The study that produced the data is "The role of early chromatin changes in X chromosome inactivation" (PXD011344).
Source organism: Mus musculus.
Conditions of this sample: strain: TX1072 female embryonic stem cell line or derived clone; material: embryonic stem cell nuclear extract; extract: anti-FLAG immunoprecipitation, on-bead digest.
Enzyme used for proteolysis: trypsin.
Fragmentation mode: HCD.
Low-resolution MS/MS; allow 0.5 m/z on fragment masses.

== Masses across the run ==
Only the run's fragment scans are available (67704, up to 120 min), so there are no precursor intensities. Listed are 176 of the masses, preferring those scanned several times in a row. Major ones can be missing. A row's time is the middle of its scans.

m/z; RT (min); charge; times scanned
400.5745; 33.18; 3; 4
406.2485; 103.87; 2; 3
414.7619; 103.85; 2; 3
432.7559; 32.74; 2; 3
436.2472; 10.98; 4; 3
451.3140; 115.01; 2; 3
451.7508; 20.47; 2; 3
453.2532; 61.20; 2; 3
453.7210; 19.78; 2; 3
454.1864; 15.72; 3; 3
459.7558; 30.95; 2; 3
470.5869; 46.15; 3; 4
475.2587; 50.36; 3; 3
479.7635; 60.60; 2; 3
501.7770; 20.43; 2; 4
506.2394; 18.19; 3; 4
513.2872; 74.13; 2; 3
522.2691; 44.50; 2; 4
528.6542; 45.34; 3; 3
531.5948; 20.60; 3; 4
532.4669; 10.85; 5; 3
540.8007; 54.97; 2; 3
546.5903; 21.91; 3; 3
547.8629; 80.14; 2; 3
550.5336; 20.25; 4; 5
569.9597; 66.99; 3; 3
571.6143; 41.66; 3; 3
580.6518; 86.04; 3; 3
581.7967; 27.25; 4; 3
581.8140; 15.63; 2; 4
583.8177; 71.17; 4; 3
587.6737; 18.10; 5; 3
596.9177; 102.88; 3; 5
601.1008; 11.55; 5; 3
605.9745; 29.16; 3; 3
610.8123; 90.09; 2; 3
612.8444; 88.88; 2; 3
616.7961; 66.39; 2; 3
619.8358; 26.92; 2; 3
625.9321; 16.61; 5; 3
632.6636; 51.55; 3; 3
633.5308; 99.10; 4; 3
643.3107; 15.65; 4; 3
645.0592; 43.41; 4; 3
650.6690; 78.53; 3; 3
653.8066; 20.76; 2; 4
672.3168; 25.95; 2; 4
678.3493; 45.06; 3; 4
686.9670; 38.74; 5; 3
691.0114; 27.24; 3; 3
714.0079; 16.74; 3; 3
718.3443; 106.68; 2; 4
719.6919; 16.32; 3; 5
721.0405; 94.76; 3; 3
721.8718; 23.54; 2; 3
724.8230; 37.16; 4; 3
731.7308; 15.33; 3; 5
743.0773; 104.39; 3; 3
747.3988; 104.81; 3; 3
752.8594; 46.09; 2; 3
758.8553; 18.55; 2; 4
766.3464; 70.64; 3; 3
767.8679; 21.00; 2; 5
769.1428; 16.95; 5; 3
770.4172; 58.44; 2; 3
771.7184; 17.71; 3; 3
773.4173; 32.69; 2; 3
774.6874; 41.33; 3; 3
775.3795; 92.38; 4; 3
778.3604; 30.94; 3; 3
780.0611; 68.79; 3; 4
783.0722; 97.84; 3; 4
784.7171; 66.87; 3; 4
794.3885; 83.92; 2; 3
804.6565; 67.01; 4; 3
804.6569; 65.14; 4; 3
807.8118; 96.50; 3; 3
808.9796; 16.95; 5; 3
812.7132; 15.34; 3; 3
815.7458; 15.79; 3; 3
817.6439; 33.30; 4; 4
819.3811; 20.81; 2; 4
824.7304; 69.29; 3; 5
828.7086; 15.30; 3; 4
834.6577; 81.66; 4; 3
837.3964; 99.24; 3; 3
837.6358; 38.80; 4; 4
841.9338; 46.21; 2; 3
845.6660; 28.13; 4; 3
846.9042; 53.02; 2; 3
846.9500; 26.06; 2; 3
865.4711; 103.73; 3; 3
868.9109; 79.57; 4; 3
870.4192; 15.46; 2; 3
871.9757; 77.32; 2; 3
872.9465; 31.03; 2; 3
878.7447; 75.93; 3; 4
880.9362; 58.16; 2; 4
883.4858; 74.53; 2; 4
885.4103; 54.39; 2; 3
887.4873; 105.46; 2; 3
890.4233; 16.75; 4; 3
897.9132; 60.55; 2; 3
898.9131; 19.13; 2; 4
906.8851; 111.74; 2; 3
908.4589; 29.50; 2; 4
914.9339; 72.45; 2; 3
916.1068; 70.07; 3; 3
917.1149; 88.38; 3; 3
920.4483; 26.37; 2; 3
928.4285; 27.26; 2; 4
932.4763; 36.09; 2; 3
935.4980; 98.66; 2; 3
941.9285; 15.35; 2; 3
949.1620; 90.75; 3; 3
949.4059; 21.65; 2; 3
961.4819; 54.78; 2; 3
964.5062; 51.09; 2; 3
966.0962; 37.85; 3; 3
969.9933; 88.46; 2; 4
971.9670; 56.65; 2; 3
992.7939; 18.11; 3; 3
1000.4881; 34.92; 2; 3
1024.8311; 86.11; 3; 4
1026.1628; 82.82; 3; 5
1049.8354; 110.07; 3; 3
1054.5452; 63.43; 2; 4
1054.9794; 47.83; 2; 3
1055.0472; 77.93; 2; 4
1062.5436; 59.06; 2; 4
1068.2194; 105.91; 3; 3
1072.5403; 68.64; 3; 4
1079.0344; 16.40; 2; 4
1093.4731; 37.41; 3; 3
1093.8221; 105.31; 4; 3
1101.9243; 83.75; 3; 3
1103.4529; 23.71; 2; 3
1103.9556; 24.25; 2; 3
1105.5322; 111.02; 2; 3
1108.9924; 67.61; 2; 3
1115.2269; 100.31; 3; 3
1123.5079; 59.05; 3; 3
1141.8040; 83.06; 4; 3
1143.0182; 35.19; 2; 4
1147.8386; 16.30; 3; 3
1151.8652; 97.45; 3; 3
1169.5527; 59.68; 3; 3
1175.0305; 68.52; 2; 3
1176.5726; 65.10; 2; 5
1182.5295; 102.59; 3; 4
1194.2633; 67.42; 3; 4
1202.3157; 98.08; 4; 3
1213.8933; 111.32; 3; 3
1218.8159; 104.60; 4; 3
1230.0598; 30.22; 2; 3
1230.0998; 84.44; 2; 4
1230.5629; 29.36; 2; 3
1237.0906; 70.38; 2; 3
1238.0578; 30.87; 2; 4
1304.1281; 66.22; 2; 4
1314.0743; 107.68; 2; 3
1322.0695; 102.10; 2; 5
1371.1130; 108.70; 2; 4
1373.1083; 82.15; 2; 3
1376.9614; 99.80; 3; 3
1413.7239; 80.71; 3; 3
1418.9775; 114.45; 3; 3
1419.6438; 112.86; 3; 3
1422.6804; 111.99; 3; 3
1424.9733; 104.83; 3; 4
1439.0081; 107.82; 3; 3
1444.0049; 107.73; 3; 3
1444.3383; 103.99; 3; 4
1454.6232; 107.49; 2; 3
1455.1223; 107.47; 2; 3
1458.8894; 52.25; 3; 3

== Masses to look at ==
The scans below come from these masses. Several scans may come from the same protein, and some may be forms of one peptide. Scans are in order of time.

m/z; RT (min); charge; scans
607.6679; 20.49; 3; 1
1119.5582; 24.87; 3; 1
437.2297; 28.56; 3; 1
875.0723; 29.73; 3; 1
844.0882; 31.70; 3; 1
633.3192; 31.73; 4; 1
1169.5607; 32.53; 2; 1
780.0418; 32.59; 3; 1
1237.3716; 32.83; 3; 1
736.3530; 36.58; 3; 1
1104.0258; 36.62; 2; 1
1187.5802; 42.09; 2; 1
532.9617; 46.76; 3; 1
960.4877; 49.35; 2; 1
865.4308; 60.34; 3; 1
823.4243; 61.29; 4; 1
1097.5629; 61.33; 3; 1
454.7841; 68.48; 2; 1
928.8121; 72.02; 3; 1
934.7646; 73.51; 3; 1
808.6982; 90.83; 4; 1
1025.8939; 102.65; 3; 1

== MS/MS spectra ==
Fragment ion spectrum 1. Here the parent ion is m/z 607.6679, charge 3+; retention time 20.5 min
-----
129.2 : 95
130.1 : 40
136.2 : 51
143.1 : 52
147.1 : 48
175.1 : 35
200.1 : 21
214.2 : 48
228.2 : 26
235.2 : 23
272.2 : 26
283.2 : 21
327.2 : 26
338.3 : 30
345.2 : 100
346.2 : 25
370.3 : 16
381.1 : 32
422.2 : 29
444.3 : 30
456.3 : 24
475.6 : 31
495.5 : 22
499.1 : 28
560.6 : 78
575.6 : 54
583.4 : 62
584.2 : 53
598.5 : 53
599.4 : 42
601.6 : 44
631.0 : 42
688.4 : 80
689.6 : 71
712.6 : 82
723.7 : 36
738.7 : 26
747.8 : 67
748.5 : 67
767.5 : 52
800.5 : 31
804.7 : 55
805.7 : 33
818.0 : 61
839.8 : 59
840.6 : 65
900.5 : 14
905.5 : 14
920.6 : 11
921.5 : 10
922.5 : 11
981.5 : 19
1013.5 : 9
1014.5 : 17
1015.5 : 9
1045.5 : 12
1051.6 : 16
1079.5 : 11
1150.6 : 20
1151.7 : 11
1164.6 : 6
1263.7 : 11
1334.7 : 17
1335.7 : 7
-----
Fragment ions: y1-H2O (129.2) | b2 (143.1) | y1 (147.1) | b3 (214.2) | y5++ (272.2) | b4 (327.2) | y3 (345.2) | a5 (370.3) | y4 (444.3) | b9++ or y12+++ (475.6) | y13+++ (499.1) | y15+++ (560.6) | b11++ (583.4) | y12++ (712.6) | b14++ or y13-H2O++ (738.7) | y13++ (747.8) | y14++ (804.7) | y15++ (839.8)
Candidate peptides:
  AAALAHREEESLVVPTK 99%

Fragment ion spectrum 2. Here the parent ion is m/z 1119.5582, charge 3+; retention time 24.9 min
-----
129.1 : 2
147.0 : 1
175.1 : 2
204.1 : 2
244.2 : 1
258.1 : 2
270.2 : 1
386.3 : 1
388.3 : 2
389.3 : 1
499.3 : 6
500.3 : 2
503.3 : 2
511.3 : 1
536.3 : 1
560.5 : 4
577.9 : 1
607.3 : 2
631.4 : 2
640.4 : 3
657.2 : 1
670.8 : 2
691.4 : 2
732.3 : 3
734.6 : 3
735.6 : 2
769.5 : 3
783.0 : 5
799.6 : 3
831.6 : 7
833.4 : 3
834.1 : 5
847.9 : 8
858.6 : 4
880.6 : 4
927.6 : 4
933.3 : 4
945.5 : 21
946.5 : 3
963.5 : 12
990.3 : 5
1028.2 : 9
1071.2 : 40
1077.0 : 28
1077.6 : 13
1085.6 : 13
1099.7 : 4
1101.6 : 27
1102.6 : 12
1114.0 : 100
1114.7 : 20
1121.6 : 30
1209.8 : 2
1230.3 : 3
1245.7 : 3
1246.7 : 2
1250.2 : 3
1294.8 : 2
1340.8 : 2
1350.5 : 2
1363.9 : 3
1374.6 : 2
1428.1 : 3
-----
Fragment ions: b2 (129.1) | y12++ (783.0) | b9 (927.6) | b19++ (1028.2) | y27+++ (1077.0) | b11 (1099.7) | y8 (1114.7) | b21++ (1121.6)
Candidate peptides:
  GADELSLQIGDTVHILETYEGWYRGYTLR as its M+1 isotope 75%
  other 25%

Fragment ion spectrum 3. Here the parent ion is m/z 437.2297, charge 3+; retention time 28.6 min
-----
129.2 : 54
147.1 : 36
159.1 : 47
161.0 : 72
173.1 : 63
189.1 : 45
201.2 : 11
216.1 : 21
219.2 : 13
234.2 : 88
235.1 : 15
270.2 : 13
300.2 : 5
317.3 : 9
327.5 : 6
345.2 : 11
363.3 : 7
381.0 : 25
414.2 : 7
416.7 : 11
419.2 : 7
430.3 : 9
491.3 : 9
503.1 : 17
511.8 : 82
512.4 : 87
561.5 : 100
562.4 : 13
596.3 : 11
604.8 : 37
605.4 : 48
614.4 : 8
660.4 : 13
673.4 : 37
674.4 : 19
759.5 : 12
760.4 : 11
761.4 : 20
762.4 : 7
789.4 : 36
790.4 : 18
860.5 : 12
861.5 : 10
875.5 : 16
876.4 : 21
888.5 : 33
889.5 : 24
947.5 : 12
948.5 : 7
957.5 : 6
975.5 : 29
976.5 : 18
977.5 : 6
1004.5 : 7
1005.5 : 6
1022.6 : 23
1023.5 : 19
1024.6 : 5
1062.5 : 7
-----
Fragment ions: y1-H2O (129.2) | y1 (147.1) | a2 (161.0) | b2 (189.1) | y2-H2O (216.1) | y2 (234.2) | b3-H2O (270.2) | y3 (363.3) | y7++ (381.0) | y5 (491.3) | y9++ (511.8) | y10++ (561.5) | y11++ (604.8) | y8 (875.5) | b8 (876.4) | b9 (947.5) | b9 M+1 (948.5) | y9-H2O (1004.5) | y9 (1022.6) | y9 M+1 (1023.5)
Candidate peptides:
  TSVFDRLGAESK 99%

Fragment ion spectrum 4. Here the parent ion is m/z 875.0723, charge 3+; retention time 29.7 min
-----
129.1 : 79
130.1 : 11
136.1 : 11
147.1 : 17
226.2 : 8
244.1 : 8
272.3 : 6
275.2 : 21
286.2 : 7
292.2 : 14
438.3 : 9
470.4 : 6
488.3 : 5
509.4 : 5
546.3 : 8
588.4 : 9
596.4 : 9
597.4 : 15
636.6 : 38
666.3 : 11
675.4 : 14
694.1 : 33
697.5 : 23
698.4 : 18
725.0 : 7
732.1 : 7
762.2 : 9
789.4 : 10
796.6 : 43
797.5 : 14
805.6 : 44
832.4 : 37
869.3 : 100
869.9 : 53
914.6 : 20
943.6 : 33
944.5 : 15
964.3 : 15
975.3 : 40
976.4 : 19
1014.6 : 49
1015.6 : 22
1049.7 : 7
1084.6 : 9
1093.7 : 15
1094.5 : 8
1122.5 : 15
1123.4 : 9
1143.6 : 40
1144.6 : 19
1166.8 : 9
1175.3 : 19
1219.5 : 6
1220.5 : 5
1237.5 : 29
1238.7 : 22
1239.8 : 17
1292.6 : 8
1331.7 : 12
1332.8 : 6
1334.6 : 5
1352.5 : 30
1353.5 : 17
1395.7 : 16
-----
Fragment ions: y1-H2O (129.1) | imm. Y (136.1) | y1 (147.1) | y2 (275.2) | b2 (286.2) | y3 (438.3) | b8++ (488.3) | y4 (509.4) | b4 (546.3) | y5 (596.4) | y11++ (636.6) | b5 (675.4) | y12++ (694.1) | y6 (697.5) | b6 (789.4) | y7 (796.6) | y7 M+1 (797.5) | b13++ (805.6) | precursor-H2O+++ (869.3) | b15++ (914.6) | y8 (943.6) | y8 M+1 (944.5) | b16++ (964.3) | b8 or y17++ (975.3) | y9 (1014.6) | y9 M+1 (1015.6) | b19-H2O++ (1084.6) | b19++ (1093.7) | b9 (1122.5) | b9 M+1 (1123.4) | y10 (1143.6) | y10 M+1 (1144.6) | b20++ (1175.3) | b10-H2O (1219.5) | b10 (1237.5) | b10 M+1 (1238.7) | b11-H2O (1334.6) | b11 (1352.5) | b11 M+1 (1353.5)
Candidate peptides:
  EREMENGEFDDKEAFVTSAYKK 99%

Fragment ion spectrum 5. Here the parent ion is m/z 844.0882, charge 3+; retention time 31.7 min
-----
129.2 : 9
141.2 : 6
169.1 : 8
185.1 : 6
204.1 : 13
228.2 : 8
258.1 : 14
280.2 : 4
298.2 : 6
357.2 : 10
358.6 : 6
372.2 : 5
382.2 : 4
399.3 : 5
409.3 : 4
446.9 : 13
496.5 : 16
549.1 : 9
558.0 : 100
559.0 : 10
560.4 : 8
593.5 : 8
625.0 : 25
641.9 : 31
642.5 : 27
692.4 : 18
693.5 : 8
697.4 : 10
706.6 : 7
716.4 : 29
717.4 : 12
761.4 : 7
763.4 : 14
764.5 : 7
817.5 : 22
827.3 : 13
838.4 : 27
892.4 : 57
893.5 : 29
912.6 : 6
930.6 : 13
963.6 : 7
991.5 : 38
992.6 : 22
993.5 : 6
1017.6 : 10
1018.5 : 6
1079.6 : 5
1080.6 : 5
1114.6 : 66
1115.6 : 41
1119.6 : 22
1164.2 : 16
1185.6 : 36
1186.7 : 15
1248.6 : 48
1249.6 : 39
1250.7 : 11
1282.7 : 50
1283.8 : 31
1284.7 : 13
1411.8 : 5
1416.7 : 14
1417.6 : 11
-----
Fragment ions: a1 or y1-H2O (129.2) | y2 (204.1) | b3 (357.2) | b7++ (382.2) | y8++ (409.3) | b8++ (446.9) | b9++ (496.5) | y11++ (558.0) | y12++ (593.5) | b11++ (625.0) | y13++ (641.9) | b6 (692.4) | b6 M+1 (693.5) | y14-H2O++ (697.4) | y14++ (706.6) | y7 (716.4) | y7 M+1 (717.4) | y15-H2O++ (761.4) | b7 (763.4) | b7 M+1 (764.5) | y8 (817.5) | precursor-H2O+++ (838.4) | b8 (892.4) | b8 M+1 (893.5) | y9-H2O (912.6) | y9 (930.6) | a9 (963.6) | b9 (991.5) | b9 M+1 (992.6) | y10 (1017.6) | y10 M+1 (1018.5) | y11 (1114.6) | y11 M+1 (1115.6) | b10 (1119.6) | b22++ (1164.2) | y12 (1185.6) | y12 M+1 (1186.7) | b11 (1248.6) | b11 M+1 (1249.6) | y13 (1282.7) | y13 M+1 (1283.8) | y14 (1411.8) | b13 (1416.7) | b13 M+1 (1417.6)
Candidate peptides:
  RSIYGDAEVQEPAPSLTPSRGDGK 99%

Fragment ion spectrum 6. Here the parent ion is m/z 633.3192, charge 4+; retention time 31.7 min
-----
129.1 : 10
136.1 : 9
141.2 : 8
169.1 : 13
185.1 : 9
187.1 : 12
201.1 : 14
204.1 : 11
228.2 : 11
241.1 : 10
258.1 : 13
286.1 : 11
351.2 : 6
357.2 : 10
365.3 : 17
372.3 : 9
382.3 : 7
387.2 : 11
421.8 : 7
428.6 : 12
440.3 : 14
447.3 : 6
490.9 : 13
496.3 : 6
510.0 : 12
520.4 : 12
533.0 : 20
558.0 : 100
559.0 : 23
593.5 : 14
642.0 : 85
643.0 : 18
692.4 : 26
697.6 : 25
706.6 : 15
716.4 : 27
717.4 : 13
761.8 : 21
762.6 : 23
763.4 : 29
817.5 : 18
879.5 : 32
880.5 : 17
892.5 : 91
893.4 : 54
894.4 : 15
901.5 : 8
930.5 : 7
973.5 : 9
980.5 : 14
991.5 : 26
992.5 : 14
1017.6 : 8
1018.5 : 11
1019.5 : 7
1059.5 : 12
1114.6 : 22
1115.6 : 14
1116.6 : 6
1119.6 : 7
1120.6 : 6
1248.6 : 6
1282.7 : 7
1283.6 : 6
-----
The same neutral mass as scan 5, in a different charge state and at about the same time. The peaks in common include that scan's y9, y10, y11, y11++, y12++, y13, y13++ and y14++.
Fragment ions: a1 or y1-H2O (129.1) | imm. Y (136.1) | y2-NH3 (187.1) | y2 (204.1) | b3 (357.2) | b7++ (382.3) | y13+++ (428.6) | b9++ (496.3) | b4 (520.4) | y11++ (558.0) | y12++ (593.5) | y13++ (642.0) | b6 (692.4) | y14-H2O++ (697.6) | y14++ (706.6) | y7 (716.4) | y7 M+1 (717.4) | b7 (763.4) | y8 (817.5) | b8 (892.5) | b8 M+1 (893.4) | y9 (930.5) | b9-H2O (973.5) | b9 (991.5) | b9 M+1 (992.5) | y10 (1017.6) | y11 (1114.6) | y11 M+1 (1115.6) | b10 (1119.6) | b10 M+1 (1120.6) | b11 (1248.6) | y13 (1282.7) | y13 M+1 (1283.6)
Candidate peptides:
  RSIYGDAEVQEPAPSLTPSRGDGK 99%

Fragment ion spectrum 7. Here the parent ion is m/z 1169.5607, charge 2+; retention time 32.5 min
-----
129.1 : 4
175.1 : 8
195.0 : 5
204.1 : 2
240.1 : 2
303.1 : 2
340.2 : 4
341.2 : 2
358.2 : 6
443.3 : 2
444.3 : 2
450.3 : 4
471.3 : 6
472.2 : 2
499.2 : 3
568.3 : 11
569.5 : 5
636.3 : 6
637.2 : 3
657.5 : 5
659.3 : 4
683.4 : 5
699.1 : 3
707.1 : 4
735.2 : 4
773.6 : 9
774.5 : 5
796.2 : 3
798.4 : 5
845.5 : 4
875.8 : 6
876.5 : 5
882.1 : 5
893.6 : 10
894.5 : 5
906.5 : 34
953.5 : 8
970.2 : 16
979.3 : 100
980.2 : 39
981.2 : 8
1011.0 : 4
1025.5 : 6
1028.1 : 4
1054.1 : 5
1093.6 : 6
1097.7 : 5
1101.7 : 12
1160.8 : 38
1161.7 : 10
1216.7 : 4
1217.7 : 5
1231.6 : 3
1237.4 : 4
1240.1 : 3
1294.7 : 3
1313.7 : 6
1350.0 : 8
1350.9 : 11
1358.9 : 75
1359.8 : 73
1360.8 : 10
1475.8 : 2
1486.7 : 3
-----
Fragment ions: y1 (175.1) | a3 (204.1) | y2 (303.1) | y3 (450.3) | y5 (636.3) | y5 M+1 (637.2) | b8 (735.2) | b10-H2O (845.5) | y8-NH3 (876.5) | y8 (893.6) | y8 M+1 (894.5) | y20++ (1054.1) | y21++ (1097.7) | y10 (1101.7) | precursor-H2O++ (1160.8) | y11 (1216.7) | b13 (1237.4) | y13 (1475.8)
Candidate peptides:
  GSSSSESLGAQMDHAGTVSVFKR 99%

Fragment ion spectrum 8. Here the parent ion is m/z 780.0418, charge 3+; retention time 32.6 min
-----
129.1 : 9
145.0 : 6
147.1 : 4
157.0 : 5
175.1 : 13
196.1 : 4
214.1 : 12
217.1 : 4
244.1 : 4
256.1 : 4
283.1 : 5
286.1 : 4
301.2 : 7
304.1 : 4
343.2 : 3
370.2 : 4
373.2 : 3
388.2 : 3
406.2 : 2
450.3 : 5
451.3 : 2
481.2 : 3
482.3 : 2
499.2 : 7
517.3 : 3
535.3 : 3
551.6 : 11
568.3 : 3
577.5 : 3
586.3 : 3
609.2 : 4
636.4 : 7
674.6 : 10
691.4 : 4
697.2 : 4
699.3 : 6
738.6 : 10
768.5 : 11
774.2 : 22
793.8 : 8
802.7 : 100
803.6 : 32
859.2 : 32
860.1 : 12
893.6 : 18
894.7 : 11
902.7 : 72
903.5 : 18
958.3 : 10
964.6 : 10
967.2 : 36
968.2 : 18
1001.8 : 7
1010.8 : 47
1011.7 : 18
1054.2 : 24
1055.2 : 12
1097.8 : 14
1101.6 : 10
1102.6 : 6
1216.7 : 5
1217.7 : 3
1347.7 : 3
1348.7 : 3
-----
The same neutral mass as scan 7, at another charge and at about the same time. Recurring here: that scan's y1, y3, y5, y8, y10, y11, y20++ and y21++.
Fragment ions: b2 (145.0) | y1 (175.1) | b3-H2O (214.1) | y2-NH3 (286.1) | b4-H2O (301.2) | b5-H2O (388.2) | b5 (406.2) | y3 (450.3) | b6-H2O (517.3) | b6 (535.3) | y10++ (551.6) | y11++ (609.2) | y5 (636.4) | y12++ (674.6) | y13++ (738.6) | y15++ or b17++ (802.7) | y16++ (859.2) | y8 (893.6) | y8 M+1 (894.7) | y17++ (902.7) | y18-H2O++ (958.3) | y9 (964.6) | y18++ (967.2) | y19++ (1010.8) | y20++ (1054.2) | y21++ (1097.8) | y10 (1101.6) | y10 M+1 (1102.6) | y11 (1216.7) | y11 M+1 (1217.7) | y12 (1347.7) | y12 M+1 (1348.7)
Candidate peptides:
  GSSSSESLGAQMDHAGTVSVFKR 99%

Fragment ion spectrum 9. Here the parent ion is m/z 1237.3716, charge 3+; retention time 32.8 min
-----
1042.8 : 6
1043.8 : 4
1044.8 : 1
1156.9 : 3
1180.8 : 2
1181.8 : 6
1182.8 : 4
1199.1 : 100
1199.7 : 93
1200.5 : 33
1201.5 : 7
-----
Fragment ions: none
Candidate peptides: unassigned

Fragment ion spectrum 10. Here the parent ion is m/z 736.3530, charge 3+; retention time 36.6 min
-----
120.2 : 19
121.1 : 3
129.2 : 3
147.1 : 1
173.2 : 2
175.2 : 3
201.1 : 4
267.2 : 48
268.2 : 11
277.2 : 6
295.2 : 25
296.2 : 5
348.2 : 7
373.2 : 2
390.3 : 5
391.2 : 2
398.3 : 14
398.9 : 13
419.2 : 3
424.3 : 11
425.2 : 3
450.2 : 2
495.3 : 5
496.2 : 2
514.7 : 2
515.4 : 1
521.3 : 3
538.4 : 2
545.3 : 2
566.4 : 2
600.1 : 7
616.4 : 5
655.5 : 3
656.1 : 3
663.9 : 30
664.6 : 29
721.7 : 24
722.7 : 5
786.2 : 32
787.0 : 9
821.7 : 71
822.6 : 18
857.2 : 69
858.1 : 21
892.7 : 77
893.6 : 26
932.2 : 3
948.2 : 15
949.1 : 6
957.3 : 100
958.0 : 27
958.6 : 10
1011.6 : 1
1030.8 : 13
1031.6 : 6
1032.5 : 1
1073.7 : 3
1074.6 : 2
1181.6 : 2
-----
Fragment ions: imm. F (120.2) | y1 (175.2) | a2 (267.2) | b2-H2O (277.2) | b2 (295.2) | y4 (390.3) | b3 (424.3) | b3 M+1 (425.2) | b4 (495.3) | y9++ (514.7) | a5 (538.4) | b5 (566.4) | y11++ (600.1) | y6 (616.4) | y13++ (663.9) | y14++ (721.7) | y15++ (786.2) | y16++ (821.7) | y17++ (857.2) | y18++ (892.7) | y19-H2O++ (948.2) | y19++ (957.3) | y20++ (1030.8)
Candidate peptides:
  FFEAAAEDGAGLQRQPETGGR 99%

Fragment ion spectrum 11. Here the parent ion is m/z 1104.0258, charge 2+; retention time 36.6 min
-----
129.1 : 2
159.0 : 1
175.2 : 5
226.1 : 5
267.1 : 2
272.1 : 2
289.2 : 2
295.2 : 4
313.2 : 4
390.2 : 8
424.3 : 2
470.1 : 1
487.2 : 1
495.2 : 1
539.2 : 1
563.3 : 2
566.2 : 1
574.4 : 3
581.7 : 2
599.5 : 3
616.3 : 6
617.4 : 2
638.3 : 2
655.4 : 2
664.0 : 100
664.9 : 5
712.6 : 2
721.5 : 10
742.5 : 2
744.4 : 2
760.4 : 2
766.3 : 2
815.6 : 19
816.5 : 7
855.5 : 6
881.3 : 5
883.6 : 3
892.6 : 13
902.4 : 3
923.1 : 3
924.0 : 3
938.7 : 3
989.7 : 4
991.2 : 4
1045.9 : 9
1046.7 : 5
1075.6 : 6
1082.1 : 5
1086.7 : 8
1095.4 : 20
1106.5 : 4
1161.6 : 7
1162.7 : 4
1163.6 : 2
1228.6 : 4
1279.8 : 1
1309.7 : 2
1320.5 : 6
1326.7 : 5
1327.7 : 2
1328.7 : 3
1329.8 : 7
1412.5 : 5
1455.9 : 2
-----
The same neutral mass as scan 10, in a different charge state and at about the same time. The peaks in common include scan 10's b3, b4, y1, y4, y6, y13++, y14++ and y18++.
Fragment ions: y1 (175.2) | a2 (267.1) | y3 (289.2) | b2 (295.2) | y4 (390.2) | b3 (424.3) | b4 (495.2) | y6 (616.3) | y6 M+1 (617.4) | y13++ (664.0) | y14++ (721.5) | y7 (744.4) | b7 (766.3) | b8 (881.3) | y18++ (892.6) | precursor-H2O++ (1095.4) | b12-H2O (1161.6) | b12-H2O M+1 (1162.7) | y13 (1326.7) | y13 M+1 (1327.7)
Candidate peptides:
  FFEAAAEDGAGLQRQPETGGR 99%

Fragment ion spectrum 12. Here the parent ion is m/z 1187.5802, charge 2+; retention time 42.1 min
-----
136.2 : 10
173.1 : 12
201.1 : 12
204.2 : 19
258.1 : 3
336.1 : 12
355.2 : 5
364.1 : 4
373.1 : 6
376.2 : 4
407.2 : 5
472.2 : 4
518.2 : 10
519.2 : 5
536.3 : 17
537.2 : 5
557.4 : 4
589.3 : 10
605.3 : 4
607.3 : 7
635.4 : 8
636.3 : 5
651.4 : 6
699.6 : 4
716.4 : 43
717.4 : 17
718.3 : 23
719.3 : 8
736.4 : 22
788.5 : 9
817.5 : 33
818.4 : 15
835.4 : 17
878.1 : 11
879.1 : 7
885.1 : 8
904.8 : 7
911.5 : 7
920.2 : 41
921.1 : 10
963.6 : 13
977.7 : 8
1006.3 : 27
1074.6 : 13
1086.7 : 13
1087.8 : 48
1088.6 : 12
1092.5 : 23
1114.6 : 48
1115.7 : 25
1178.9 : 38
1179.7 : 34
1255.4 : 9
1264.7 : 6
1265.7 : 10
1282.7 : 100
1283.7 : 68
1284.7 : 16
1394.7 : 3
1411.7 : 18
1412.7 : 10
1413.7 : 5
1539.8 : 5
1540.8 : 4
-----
Against scan 5, the neutral mass is about 156.10 Da lighter. Recurring here: that scan's y2, y7, y8, y11, y13 and y14. Moved by the same mass: scan 5's b3 to 201.1 (b2 here), b6 to 536.3 (b5 here), b7 to 607.3 (b6 here), b8 to 736.4 (b7 here), b9 to 835.4 (b8 here).
Fragment ions: imm. Y (136.2) | a2 (173.1) | b2 (201.1) | y2 (204.2) | a3 (336.1) | b3 (364.1) | y4 (376.2) | b5-H2O (518.2) | b5 (536.3) | b5 M+1 (537.2) | b6-H2O (589.3) | b6 (607.3) | y7 (716.4) | y7 M+1 (717.4) | b7-H2O (718.3) | b7 (736.4) | y8 (817.5) | y8 M+1 (818.4) | b8 (835.4) | y18++ (920.2) | b9 (963.6) | y19++ (977.7) | y20++ (1006.3) | b10-H2O (1074.6) | y21++ (1087.8) | b10 (1092.5) | y11 (1114.6) | y11 M+1 (1115.7) | precursor-H2O++ (1178.9) | y13-H2O (1264.7) | y13-NH3 (1265.7) | y13 (1282.7) | y13 M+1 (1283.7) | y14-NH3 (1394.7) | y14 (1411.7) | y14 M+1 (1412.7)
Candidate peptides:
  SIYGDAEVQEPAPSLTPSRGDGK 99%

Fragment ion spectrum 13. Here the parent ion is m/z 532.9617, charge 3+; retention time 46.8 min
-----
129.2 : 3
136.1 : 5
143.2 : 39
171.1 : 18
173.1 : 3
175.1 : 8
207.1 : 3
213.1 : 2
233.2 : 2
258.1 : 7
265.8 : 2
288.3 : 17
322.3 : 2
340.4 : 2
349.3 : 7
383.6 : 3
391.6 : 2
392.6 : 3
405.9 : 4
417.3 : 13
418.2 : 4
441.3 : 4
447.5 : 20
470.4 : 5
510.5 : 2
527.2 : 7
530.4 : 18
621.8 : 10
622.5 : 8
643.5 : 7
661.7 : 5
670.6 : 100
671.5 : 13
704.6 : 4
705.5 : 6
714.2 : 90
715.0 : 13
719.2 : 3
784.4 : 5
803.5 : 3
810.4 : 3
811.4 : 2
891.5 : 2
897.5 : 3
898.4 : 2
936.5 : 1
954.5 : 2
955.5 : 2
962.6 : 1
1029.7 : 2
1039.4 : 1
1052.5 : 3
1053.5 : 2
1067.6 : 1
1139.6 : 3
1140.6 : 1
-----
Fragment ions: a2 (143.2) | b2 (171.1) | y1 (175.1) | b3 (258.1) | y4++ (265.8) | y2 (288.3) | y3 (417.3) | y3 M+1 (418.2) | y12+++ (447.5) | y4 (530.4) | y11++ (621.8) | y5 (643.5) | y12++ (670.6) | y13++ (714.2) | b10 (954.5) | y9 (1029.7) | b11 (1067.6)
Candidate peptides:
  GLSPGRAGEELIELR 99%

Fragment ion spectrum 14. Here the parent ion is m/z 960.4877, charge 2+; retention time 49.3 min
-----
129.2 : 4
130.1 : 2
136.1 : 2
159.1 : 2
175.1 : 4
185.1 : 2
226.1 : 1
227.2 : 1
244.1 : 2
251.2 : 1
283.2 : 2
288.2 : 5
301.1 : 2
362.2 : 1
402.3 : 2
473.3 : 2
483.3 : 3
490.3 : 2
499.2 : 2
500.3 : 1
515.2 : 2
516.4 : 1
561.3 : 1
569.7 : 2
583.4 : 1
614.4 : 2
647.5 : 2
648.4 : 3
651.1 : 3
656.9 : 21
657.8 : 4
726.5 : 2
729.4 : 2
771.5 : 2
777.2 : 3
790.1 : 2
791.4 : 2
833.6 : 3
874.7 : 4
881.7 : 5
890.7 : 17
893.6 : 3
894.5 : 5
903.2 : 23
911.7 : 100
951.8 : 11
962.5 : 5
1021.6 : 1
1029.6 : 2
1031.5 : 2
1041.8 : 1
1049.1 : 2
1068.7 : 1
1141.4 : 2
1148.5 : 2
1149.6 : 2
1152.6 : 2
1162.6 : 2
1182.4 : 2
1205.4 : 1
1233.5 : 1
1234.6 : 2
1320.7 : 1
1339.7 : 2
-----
Fragment ions: y1 (175.1) | y2 (288.2) | b5-H3PO4 (483.3) | y9++ (515.2) | y15-H3PO4++ (790.1) | precursor-H3PO4++ (911.7) | precursor-H2O++ (951.8) | b9 (962.5)
Candidate peptides:
  SRGLS(ph)PGRAGEELIELR 85%
  other 15%

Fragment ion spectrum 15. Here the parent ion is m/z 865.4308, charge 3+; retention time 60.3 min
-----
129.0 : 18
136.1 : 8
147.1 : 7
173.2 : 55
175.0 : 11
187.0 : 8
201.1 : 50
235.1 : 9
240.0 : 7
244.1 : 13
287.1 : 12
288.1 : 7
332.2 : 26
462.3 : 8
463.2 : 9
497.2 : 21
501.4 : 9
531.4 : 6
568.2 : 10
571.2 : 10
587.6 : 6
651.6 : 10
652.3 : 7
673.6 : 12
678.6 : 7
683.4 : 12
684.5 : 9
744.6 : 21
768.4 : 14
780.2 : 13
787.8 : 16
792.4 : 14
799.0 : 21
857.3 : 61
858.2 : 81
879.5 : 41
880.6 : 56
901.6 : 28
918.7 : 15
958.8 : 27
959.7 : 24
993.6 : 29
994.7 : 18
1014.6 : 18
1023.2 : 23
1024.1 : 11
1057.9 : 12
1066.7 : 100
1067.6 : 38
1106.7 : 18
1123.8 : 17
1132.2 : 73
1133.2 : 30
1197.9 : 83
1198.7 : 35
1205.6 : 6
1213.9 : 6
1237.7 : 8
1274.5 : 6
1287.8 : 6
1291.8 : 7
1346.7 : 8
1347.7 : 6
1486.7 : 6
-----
Fragment ions: y1-H2O (129.0) | y1 (147.1) | a2 (173.2) | b2 (201.1) | b3 (332.2) | b4 (463.2) | y4-NH3 (501.4) | y13++ (780.2) | y20+++ (799.0) | y7 (901.6) | y16++ (958.8) | y17++ (1023.2) | y18++ (1066.7) | y19++ (1132.2) | y20++ (1197.9) | y11 (1346.7) | y11 M+1 (1347.7)
Candidate peptides:
  SIMMSQDLENVTSKEIRNELEK 90%

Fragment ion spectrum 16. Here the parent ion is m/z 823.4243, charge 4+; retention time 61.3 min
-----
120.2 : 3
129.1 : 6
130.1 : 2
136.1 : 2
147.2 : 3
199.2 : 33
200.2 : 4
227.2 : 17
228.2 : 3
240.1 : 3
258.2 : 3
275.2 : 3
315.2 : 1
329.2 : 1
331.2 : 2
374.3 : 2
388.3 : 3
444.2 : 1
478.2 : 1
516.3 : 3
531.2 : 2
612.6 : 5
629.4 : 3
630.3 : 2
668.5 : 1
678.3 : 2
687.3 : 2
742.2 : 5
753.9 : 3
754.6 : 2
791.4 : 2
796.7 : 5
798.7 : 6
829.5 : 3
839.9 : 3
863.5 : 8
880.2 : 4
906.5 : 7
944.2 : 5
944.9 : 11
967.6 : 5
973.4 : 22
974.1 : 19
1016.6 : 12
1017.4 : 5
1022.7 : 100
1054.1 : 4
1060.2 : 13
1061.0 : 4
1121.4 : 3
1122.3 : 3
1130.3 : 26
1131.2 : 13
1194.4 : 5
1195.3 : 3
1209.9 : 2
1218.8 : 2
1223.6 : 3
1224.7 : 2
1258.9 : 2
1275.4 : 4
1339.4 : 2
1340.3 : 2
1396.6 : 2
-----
Fragment ions: imm. F (120.2) | y1-H2O (129.1) | imm. Y (136.1) | y1 (147.2) | a2 (199.2) | b2 (227.2) | y2-NH3 (258.2) | y2 (275.2) | b3 (374.3) | y3 (388.3) | y4 (516.3) | y5 (629.4) | y19+++ (753.9) | y13++ (798.7) | y7 (829.5) | y22+++ (863.5) | y14++ (880.2) | y25+++ (973.4) | y26-NH3+++ or y26-H2O+++ (1016.6) | y27+++ (1060.2) | y19++ (1130.3) | y20++ (1194.4) | y10 (1223.6) | y10 M+1 (1224.7) | y21++ (1258.9) | b22++ (1275.4)
Candidate peptides:
  LLFSNEAEKPTTNSYLMQHQESIIQLQK 99%

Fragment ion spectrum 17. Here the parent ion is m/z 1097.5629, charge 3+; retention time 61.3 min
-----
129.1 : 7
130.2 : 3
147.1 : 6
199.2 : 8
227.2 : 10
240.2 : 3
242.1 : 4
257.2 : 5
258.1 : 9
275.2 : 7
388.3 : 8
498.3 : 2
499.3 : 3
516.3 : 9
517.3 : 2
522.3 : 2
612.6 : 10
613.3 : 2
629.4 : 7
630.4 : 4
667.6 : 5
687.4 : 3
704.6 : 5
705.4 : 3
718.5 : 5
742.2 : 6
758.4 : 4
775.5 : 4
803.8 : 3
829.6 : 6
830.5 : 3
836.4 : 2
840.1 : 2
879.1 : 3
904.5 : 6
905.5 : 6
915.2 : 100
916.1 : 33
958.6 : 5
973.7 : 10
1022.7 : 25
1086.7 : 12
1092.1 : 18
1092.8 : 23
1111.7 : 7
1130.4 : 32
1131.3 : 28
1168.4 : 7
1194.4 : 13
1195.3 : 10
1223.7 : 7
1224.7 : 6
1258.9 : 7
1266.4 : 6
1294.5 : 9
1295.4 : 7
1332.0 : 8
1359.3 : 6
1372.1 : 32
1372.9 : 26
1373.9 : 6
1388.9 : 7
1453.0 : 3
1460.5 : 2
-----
The same neutral mass as scan 16, in a different charge state and at about the same time. The peaks in common include that scan's y3, y4, y5, y7, y10, y19++, y20++ and y21++.
Fragment ions: y1-H2O (129.1) | y1 (147.1) | a2 (199.2) | b2 (227.2) | y2-H2O (257.2) | y2-NH3 (258.1) | y2 (275.2) | y3 (388.3) | y4-H2O (498.3) | y4-NH3 (499.3) | y4 (516.3) | y4 M+1 (517.3) | y10++ (612.6) | y5 (629.4) | y5 M+1 (630.4) | b6-NH3 (687.4) | b7 (775.5) | y7 (829.6) | y7 M+1 (830.5) | b8 (904.5) | y8 (958.6) | y9 (1086.7) | b10-H2O (1111.7) | y19++ (1130.4) | y20++ (1194.4) | y10 (1223.7) | y10 M+1 (1224.7) | y21++ (1258.9) | y22++ (1294.5)
Candidate peptides:
  LLFSNEAEKPTTNSYLMQHQESIIQLQK 99%

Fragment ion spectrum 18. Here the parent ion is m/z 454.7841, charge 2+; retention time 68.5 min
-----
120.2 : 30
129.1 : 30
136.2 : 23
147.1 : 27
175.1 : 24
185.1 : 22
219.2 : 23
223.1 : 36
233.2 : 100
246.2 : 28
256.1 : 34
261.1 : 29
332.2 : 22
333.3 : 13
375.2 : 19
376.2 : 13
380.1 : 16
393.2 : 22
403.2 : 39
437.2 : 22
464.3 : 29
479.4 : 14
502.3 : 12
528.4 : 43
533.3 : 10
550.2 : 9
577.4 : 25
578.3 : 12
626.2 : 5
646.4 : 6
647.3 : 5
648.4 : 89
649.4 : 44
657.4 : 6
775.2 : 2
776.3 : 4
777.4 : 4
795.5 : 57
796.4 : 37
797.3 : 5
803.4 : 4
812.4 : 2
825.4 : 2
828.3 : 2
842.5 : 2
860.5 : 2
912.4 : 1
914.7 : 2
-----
Fragment ions: imm. F (120.2) | y1-H2O (129.1) | y1 (147.1) | a2 (233.2) | y2 (246.2) | b2 (261.1) | b3 (332.2) | y3-H2O (375.2) | y3 (393.2) | y4 (464.3) | y5 (577.4) | y5 M+1 (578.3) | b6-NH3 (646.4) | y6 (648.4) | y6 M+1 (649.4) | y7-H2O (777.4) | y7 (795.5) | y7 M+1 (796.4)
Candidate peptides:
  IFALAFVK 99%

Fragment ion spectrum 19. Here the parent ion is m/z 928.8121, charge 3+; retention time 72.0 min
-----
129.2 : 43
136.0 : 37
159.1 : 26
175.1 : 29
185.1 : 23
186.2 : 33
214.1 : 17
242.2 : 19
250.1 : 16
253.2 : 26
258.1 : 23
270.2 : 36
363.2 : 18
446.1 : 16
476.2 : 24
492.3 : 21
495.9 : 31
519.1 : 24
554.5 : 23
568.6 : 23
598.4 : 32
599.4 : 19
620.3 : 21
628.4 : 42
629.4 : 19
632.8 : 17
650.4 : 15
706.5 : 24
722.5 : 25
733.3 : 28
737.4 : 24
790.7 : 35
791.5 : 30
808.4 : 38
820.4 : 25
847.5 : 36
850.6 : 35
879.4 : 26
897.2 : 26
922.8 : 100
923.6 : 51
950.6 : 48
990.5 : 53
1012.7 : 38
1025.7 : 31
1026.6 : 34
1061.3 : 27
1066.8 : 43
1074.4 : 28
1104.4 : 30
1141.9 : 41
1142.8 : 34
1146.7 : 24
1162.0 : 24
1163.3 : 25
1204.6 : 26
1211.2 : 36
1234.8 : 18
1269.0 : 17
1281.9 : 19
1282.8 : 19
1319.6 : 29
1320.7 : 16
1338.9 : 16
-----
Fragment ions: y1-H2O (129.2) | b2++ (136.0) | imm. W (159.1) | a2 (242.2) | y2 (250.1) | b2-NH3 (253.2) | b2 (270.2) | y3 (363.2) | y4 (492.3) | b8++ (519.1) | b9++ (568.6) | y5 (620.3) | b10++ (632.8) | b6 (722.5) | y6 (733.3) | b13++ (790.7) | y7 (847.5) | b7 (850.6) | precursor-H2O+++ (922.8) | b19++ (1146.7) | y10 (1204.6) | b20++ (1211.2) | y11 (1319.6) | y11 M+1 (1320.7)
Candidate peptides:
  LRPLLEKWVEEADNNENLQEICK as its M+1 isotope 90%

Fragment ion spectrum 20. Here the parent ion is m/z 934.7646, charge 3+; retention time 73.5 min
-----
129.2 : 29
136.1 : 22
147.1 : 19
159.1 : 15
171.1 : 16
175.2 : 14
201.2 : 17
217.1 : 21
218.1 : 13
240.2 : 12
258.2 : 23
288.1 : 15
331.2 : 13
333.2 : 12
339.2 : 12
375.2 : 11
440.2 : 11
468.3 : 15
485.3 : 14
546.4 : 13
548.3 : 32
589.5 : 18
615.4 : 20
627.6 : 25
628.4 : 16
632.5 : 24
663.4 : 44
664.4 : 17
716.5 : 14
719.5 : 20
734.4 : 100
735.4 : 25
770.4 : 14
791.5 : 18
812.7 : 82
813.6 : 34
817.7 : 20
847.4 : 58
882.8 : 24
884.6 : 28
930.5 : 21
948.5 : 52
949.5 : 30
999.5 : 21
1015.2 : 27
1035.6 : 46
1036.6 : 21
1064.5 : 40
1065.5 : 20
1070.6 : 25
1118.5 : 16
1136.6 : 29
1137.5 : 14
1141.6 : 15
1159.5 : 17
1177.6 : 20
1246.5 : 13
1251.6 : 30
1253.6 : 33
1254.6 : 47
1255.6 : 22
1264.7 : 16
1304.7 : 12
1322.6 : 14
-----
Fragment ions: y1-H2O (129.2) | y1 (147.1) | b2 (171.1) | y2-NH3 (201.2) | b3-H2O (240.2) | b3 (258.2) | y3 (333.2) | b5-NH3 (468.3) | b5 (485.3) | y5 (548.3) | b6-NH3 (615.4) | b6 (632.5) | y6 (663.4) | y6 M+1 (664.4) | b7 (719.5) | y7 (734.4) | y7 M+1 (735.4) | y8 (847.4) | b17++ (884.6) | y9-H2O (930.5) | y9 (948.5) | y10 (1035.6) | b10 (1064.5) | b10 M+1 (1065.5) | b21++ (1070.6) | y11 (1136.6) | y11 M+1 (1137.5) | y22++ or b11-H2O (1159.5) | b11 (1177.6) | y12 (1251.6) | b12 (1264.7) | y13-H2O (1304.7) | y13 (1322.6)
Candidate peptides:
  LGSLNFSTEDLSSEADTSTIADSQDAK 99%

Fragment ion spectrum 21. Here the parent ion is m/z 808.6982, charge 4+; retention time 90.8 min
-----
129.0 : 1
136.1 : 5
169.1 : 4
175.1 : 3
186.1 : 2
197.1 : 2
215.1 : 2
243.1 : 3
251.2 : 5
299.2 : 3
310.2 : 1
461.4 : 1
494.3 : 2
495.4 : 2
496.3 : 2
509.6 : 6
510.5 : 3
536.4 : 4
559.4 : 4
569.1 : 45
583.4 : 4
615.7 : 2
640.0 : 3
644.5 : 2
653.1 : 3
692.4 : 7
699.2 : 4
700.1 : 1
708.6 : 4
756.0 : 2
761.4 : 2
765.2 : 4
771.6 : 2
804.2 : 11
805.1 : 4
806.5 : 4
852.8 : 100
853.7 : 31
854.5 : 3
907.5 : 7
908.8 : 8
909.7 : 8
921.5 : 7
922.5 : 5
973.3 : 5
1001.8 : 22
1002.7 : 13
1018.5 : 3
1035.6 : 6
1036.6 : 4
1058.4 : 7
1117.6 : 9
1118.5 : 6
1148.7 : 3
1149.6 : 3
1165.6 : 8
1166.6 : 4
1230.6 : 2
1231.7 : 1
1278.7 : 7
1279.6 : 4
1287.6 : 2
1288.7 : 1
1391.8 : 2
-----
Fragment ions: y1 (175.1) | b2 (251.2) | y15+++ (569.1) | b13++ (644.5) | b14++ (708.6) | b7 (761.4) | y15++ (852.8) | b9 (921.5) | b9 M+1 (922.5) | y17++ (973.3) | y18++ (1001.8) | b10 (1018.5) | y19++ (1058.4) | b11 (1117.6) | b11 M+1 (1118.5) | b12 (1230.6) | b12 M+1 (1231.7) | b13 (1287.6) | b13 M+1 (1288.7)
Candidate peptides:
  LHPAVQDGCPVLGQLPPLVAPSLLEQEVRR 99%

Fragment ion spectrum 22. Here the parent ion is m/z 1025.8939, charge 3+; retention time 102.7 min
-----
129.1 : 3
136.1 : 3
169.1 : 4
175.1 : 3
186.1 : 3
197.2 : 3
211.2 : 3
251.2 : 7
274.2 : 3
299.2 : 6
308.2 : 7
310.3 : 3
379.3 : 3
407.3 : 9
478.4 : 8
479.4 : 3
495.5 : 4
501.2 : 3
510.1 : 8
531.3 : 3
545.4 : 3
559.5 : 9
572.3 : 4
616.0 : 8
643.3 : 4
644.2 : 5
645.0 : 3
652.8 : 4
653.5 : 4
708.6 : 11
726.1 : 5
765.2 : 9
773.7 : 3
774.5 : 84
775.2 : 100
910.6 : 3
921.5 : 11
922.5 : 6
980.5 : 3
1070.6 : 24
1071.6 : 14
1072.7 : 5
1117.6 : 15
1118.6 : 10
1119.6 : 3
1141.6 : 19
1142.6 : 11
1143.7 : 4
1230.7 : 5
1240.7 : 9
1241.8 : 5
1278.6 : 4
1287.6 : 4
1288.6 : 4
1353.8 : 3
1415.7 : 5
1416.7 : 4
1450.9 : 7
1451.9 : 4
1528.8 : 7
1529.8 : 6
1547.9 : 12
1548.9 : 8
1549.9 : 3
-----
Relative to scan 21, this peptide measures about 156.10 Da lighter. The peaks in common include that scan's b2, b9, b11, b12, b13, b14++ and y1. Shifted by that mass, divided by the ion's charge: that scan's y15++ to 774.5 (y14++ here).
Fragment ions: y1 (175.1) | b2 (251.2) | y2 (274.2) | y4 (531.3) | b11++ (559.5) | b12++ (616.0) | y5-NH3 (643.3) | b14++ (708.6) | y13++ (726.1) | b15++ (765.2) | y14++ (774.5) | b9 (921.5) | b9 M+1 (922.5) | y9 (1070.6) | y9 M+1 (1071.6) | b11 (1117.6) | b11 M+1 (1118.6) | y10 (1141.6) | y10 M+1 (1142.6) | b12 (1230.7) | y11 (1240.7) | y11 M+1 (1241.8) | b13 (1287.6) | b13 M+1 (1288.6) | y12 (1353.8) | b14 (1415.7) | b14 M+1 (1416.7) | y13 (1450.9) | y13 M+1 (1451.9) | b15 (1528.8) | b15 M+1 (1529.8) | y14 (1547.9) | y14 M+1 (1548.9)
Candidate peptides:
  LHPAVQDGCPVLGQLPPLVAPSLLEQEVR 99%

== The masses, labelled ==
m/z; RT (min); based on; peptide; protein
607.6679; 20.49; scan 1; AAALAHREEESLVVPTK; Uncharacterized protein C19orf47 homolog (Q8R3Y5)
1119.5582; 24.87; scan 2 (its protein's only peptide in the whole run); GADELSLQIGDTVHILETYEGWYRGYTLR as its M+1 isotope (uncertain); Dock1, if the peptide is right (rests on one peptide)
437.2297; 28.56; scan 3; TSVFDRLGAESK; Uncharacterized protein C19orf47 homolog (Q8R3Y5)
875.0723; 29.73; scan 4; EREMENGEFDDKEAFVTSAYKK; Nsrp1
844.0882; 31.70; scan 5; RSIYGDAEVQEPAPSLTPSRGDGK; Misp3
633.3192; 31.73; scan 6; RSIYGDAEVQEPAPSLTPSRGDGK; Misp3
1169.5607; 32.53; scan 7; GSSSSESLGAQMDHAGTVSVFKR; Uncharacterized protein C19orf47 homolog (Q8R3Y5)
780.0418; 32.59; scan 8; GSSSSESLGAQMDHAGTVSVFKR; Uncharacterized protein C19orf47 homolog (Q8R3Y5)
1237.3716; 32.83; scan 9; unlabelled; -
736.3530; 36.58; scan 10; FFEAAAEDGAGLQRQPETGGR; Misp3
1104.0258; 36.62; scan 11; FFEAAAEDGAGLQRQPETGGR; Misp3
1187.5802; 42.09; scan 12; SIYGDAEVQEPAPSLTPSRGDGK; Misp3
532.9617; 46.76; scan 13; GLSPGRAGEELIELR; Misp3
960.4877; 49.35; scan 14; SRGLS(ph)PGRAGEELIELR; Misp3
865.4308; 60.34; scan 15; SIMMSQDLENVTSKEIRNELEK; Ssh1
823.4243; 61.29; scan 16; LLFSNEAEKPTTNSYLMQHQESIIQLQK; Ssh1
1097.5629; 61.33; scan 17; LLFSNEAEKPTTNSYLMQHQESIIQLQK; Ssh1
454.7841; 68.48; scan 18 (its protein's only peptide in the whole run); IFALAFVK; Dock1 (rests on one peptide)
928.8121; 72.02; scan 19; LRPLLEKWVEEADNNENLQEICK as its M+1 isotope; Pou5f1
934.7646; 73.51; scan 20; LGSLNFSTEDLSSEADTSTIADSQDAK; Ssh1
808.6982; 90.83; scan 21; LHPAVQDGCPVLGQLPPLVAPSLLEQEVRR; Misp3
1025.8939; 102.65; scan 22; LHPAVQDGCPVLGQLPPLVAPSLLEQEVR; Misp3

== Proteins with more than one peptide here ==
- Scans 1, 3, 7 and 8: 3 peptides of Uncharacterized protein C19orf47 homolog (Q8R3Y5). These scans cover residues 172-188, 228-239 and 385-407 of its 413 residues.
- Scans 5, 6, 10, 11, 12, 13, 14, 21 and 22: 7 peptides of MISP family member 3 (Misp3, A0A087WQ89). These scans cover residues 22-38, 102-152 and 165-188 of its 206 residues.
- Scans 15, 16, 17 and 20: 3 peptides of Protein phosphatase Slingshot homolog 1 (Ssh1, Q76I79). These scans cover residues 261-282, 794-821 and 974-1000 of its 1042 residues.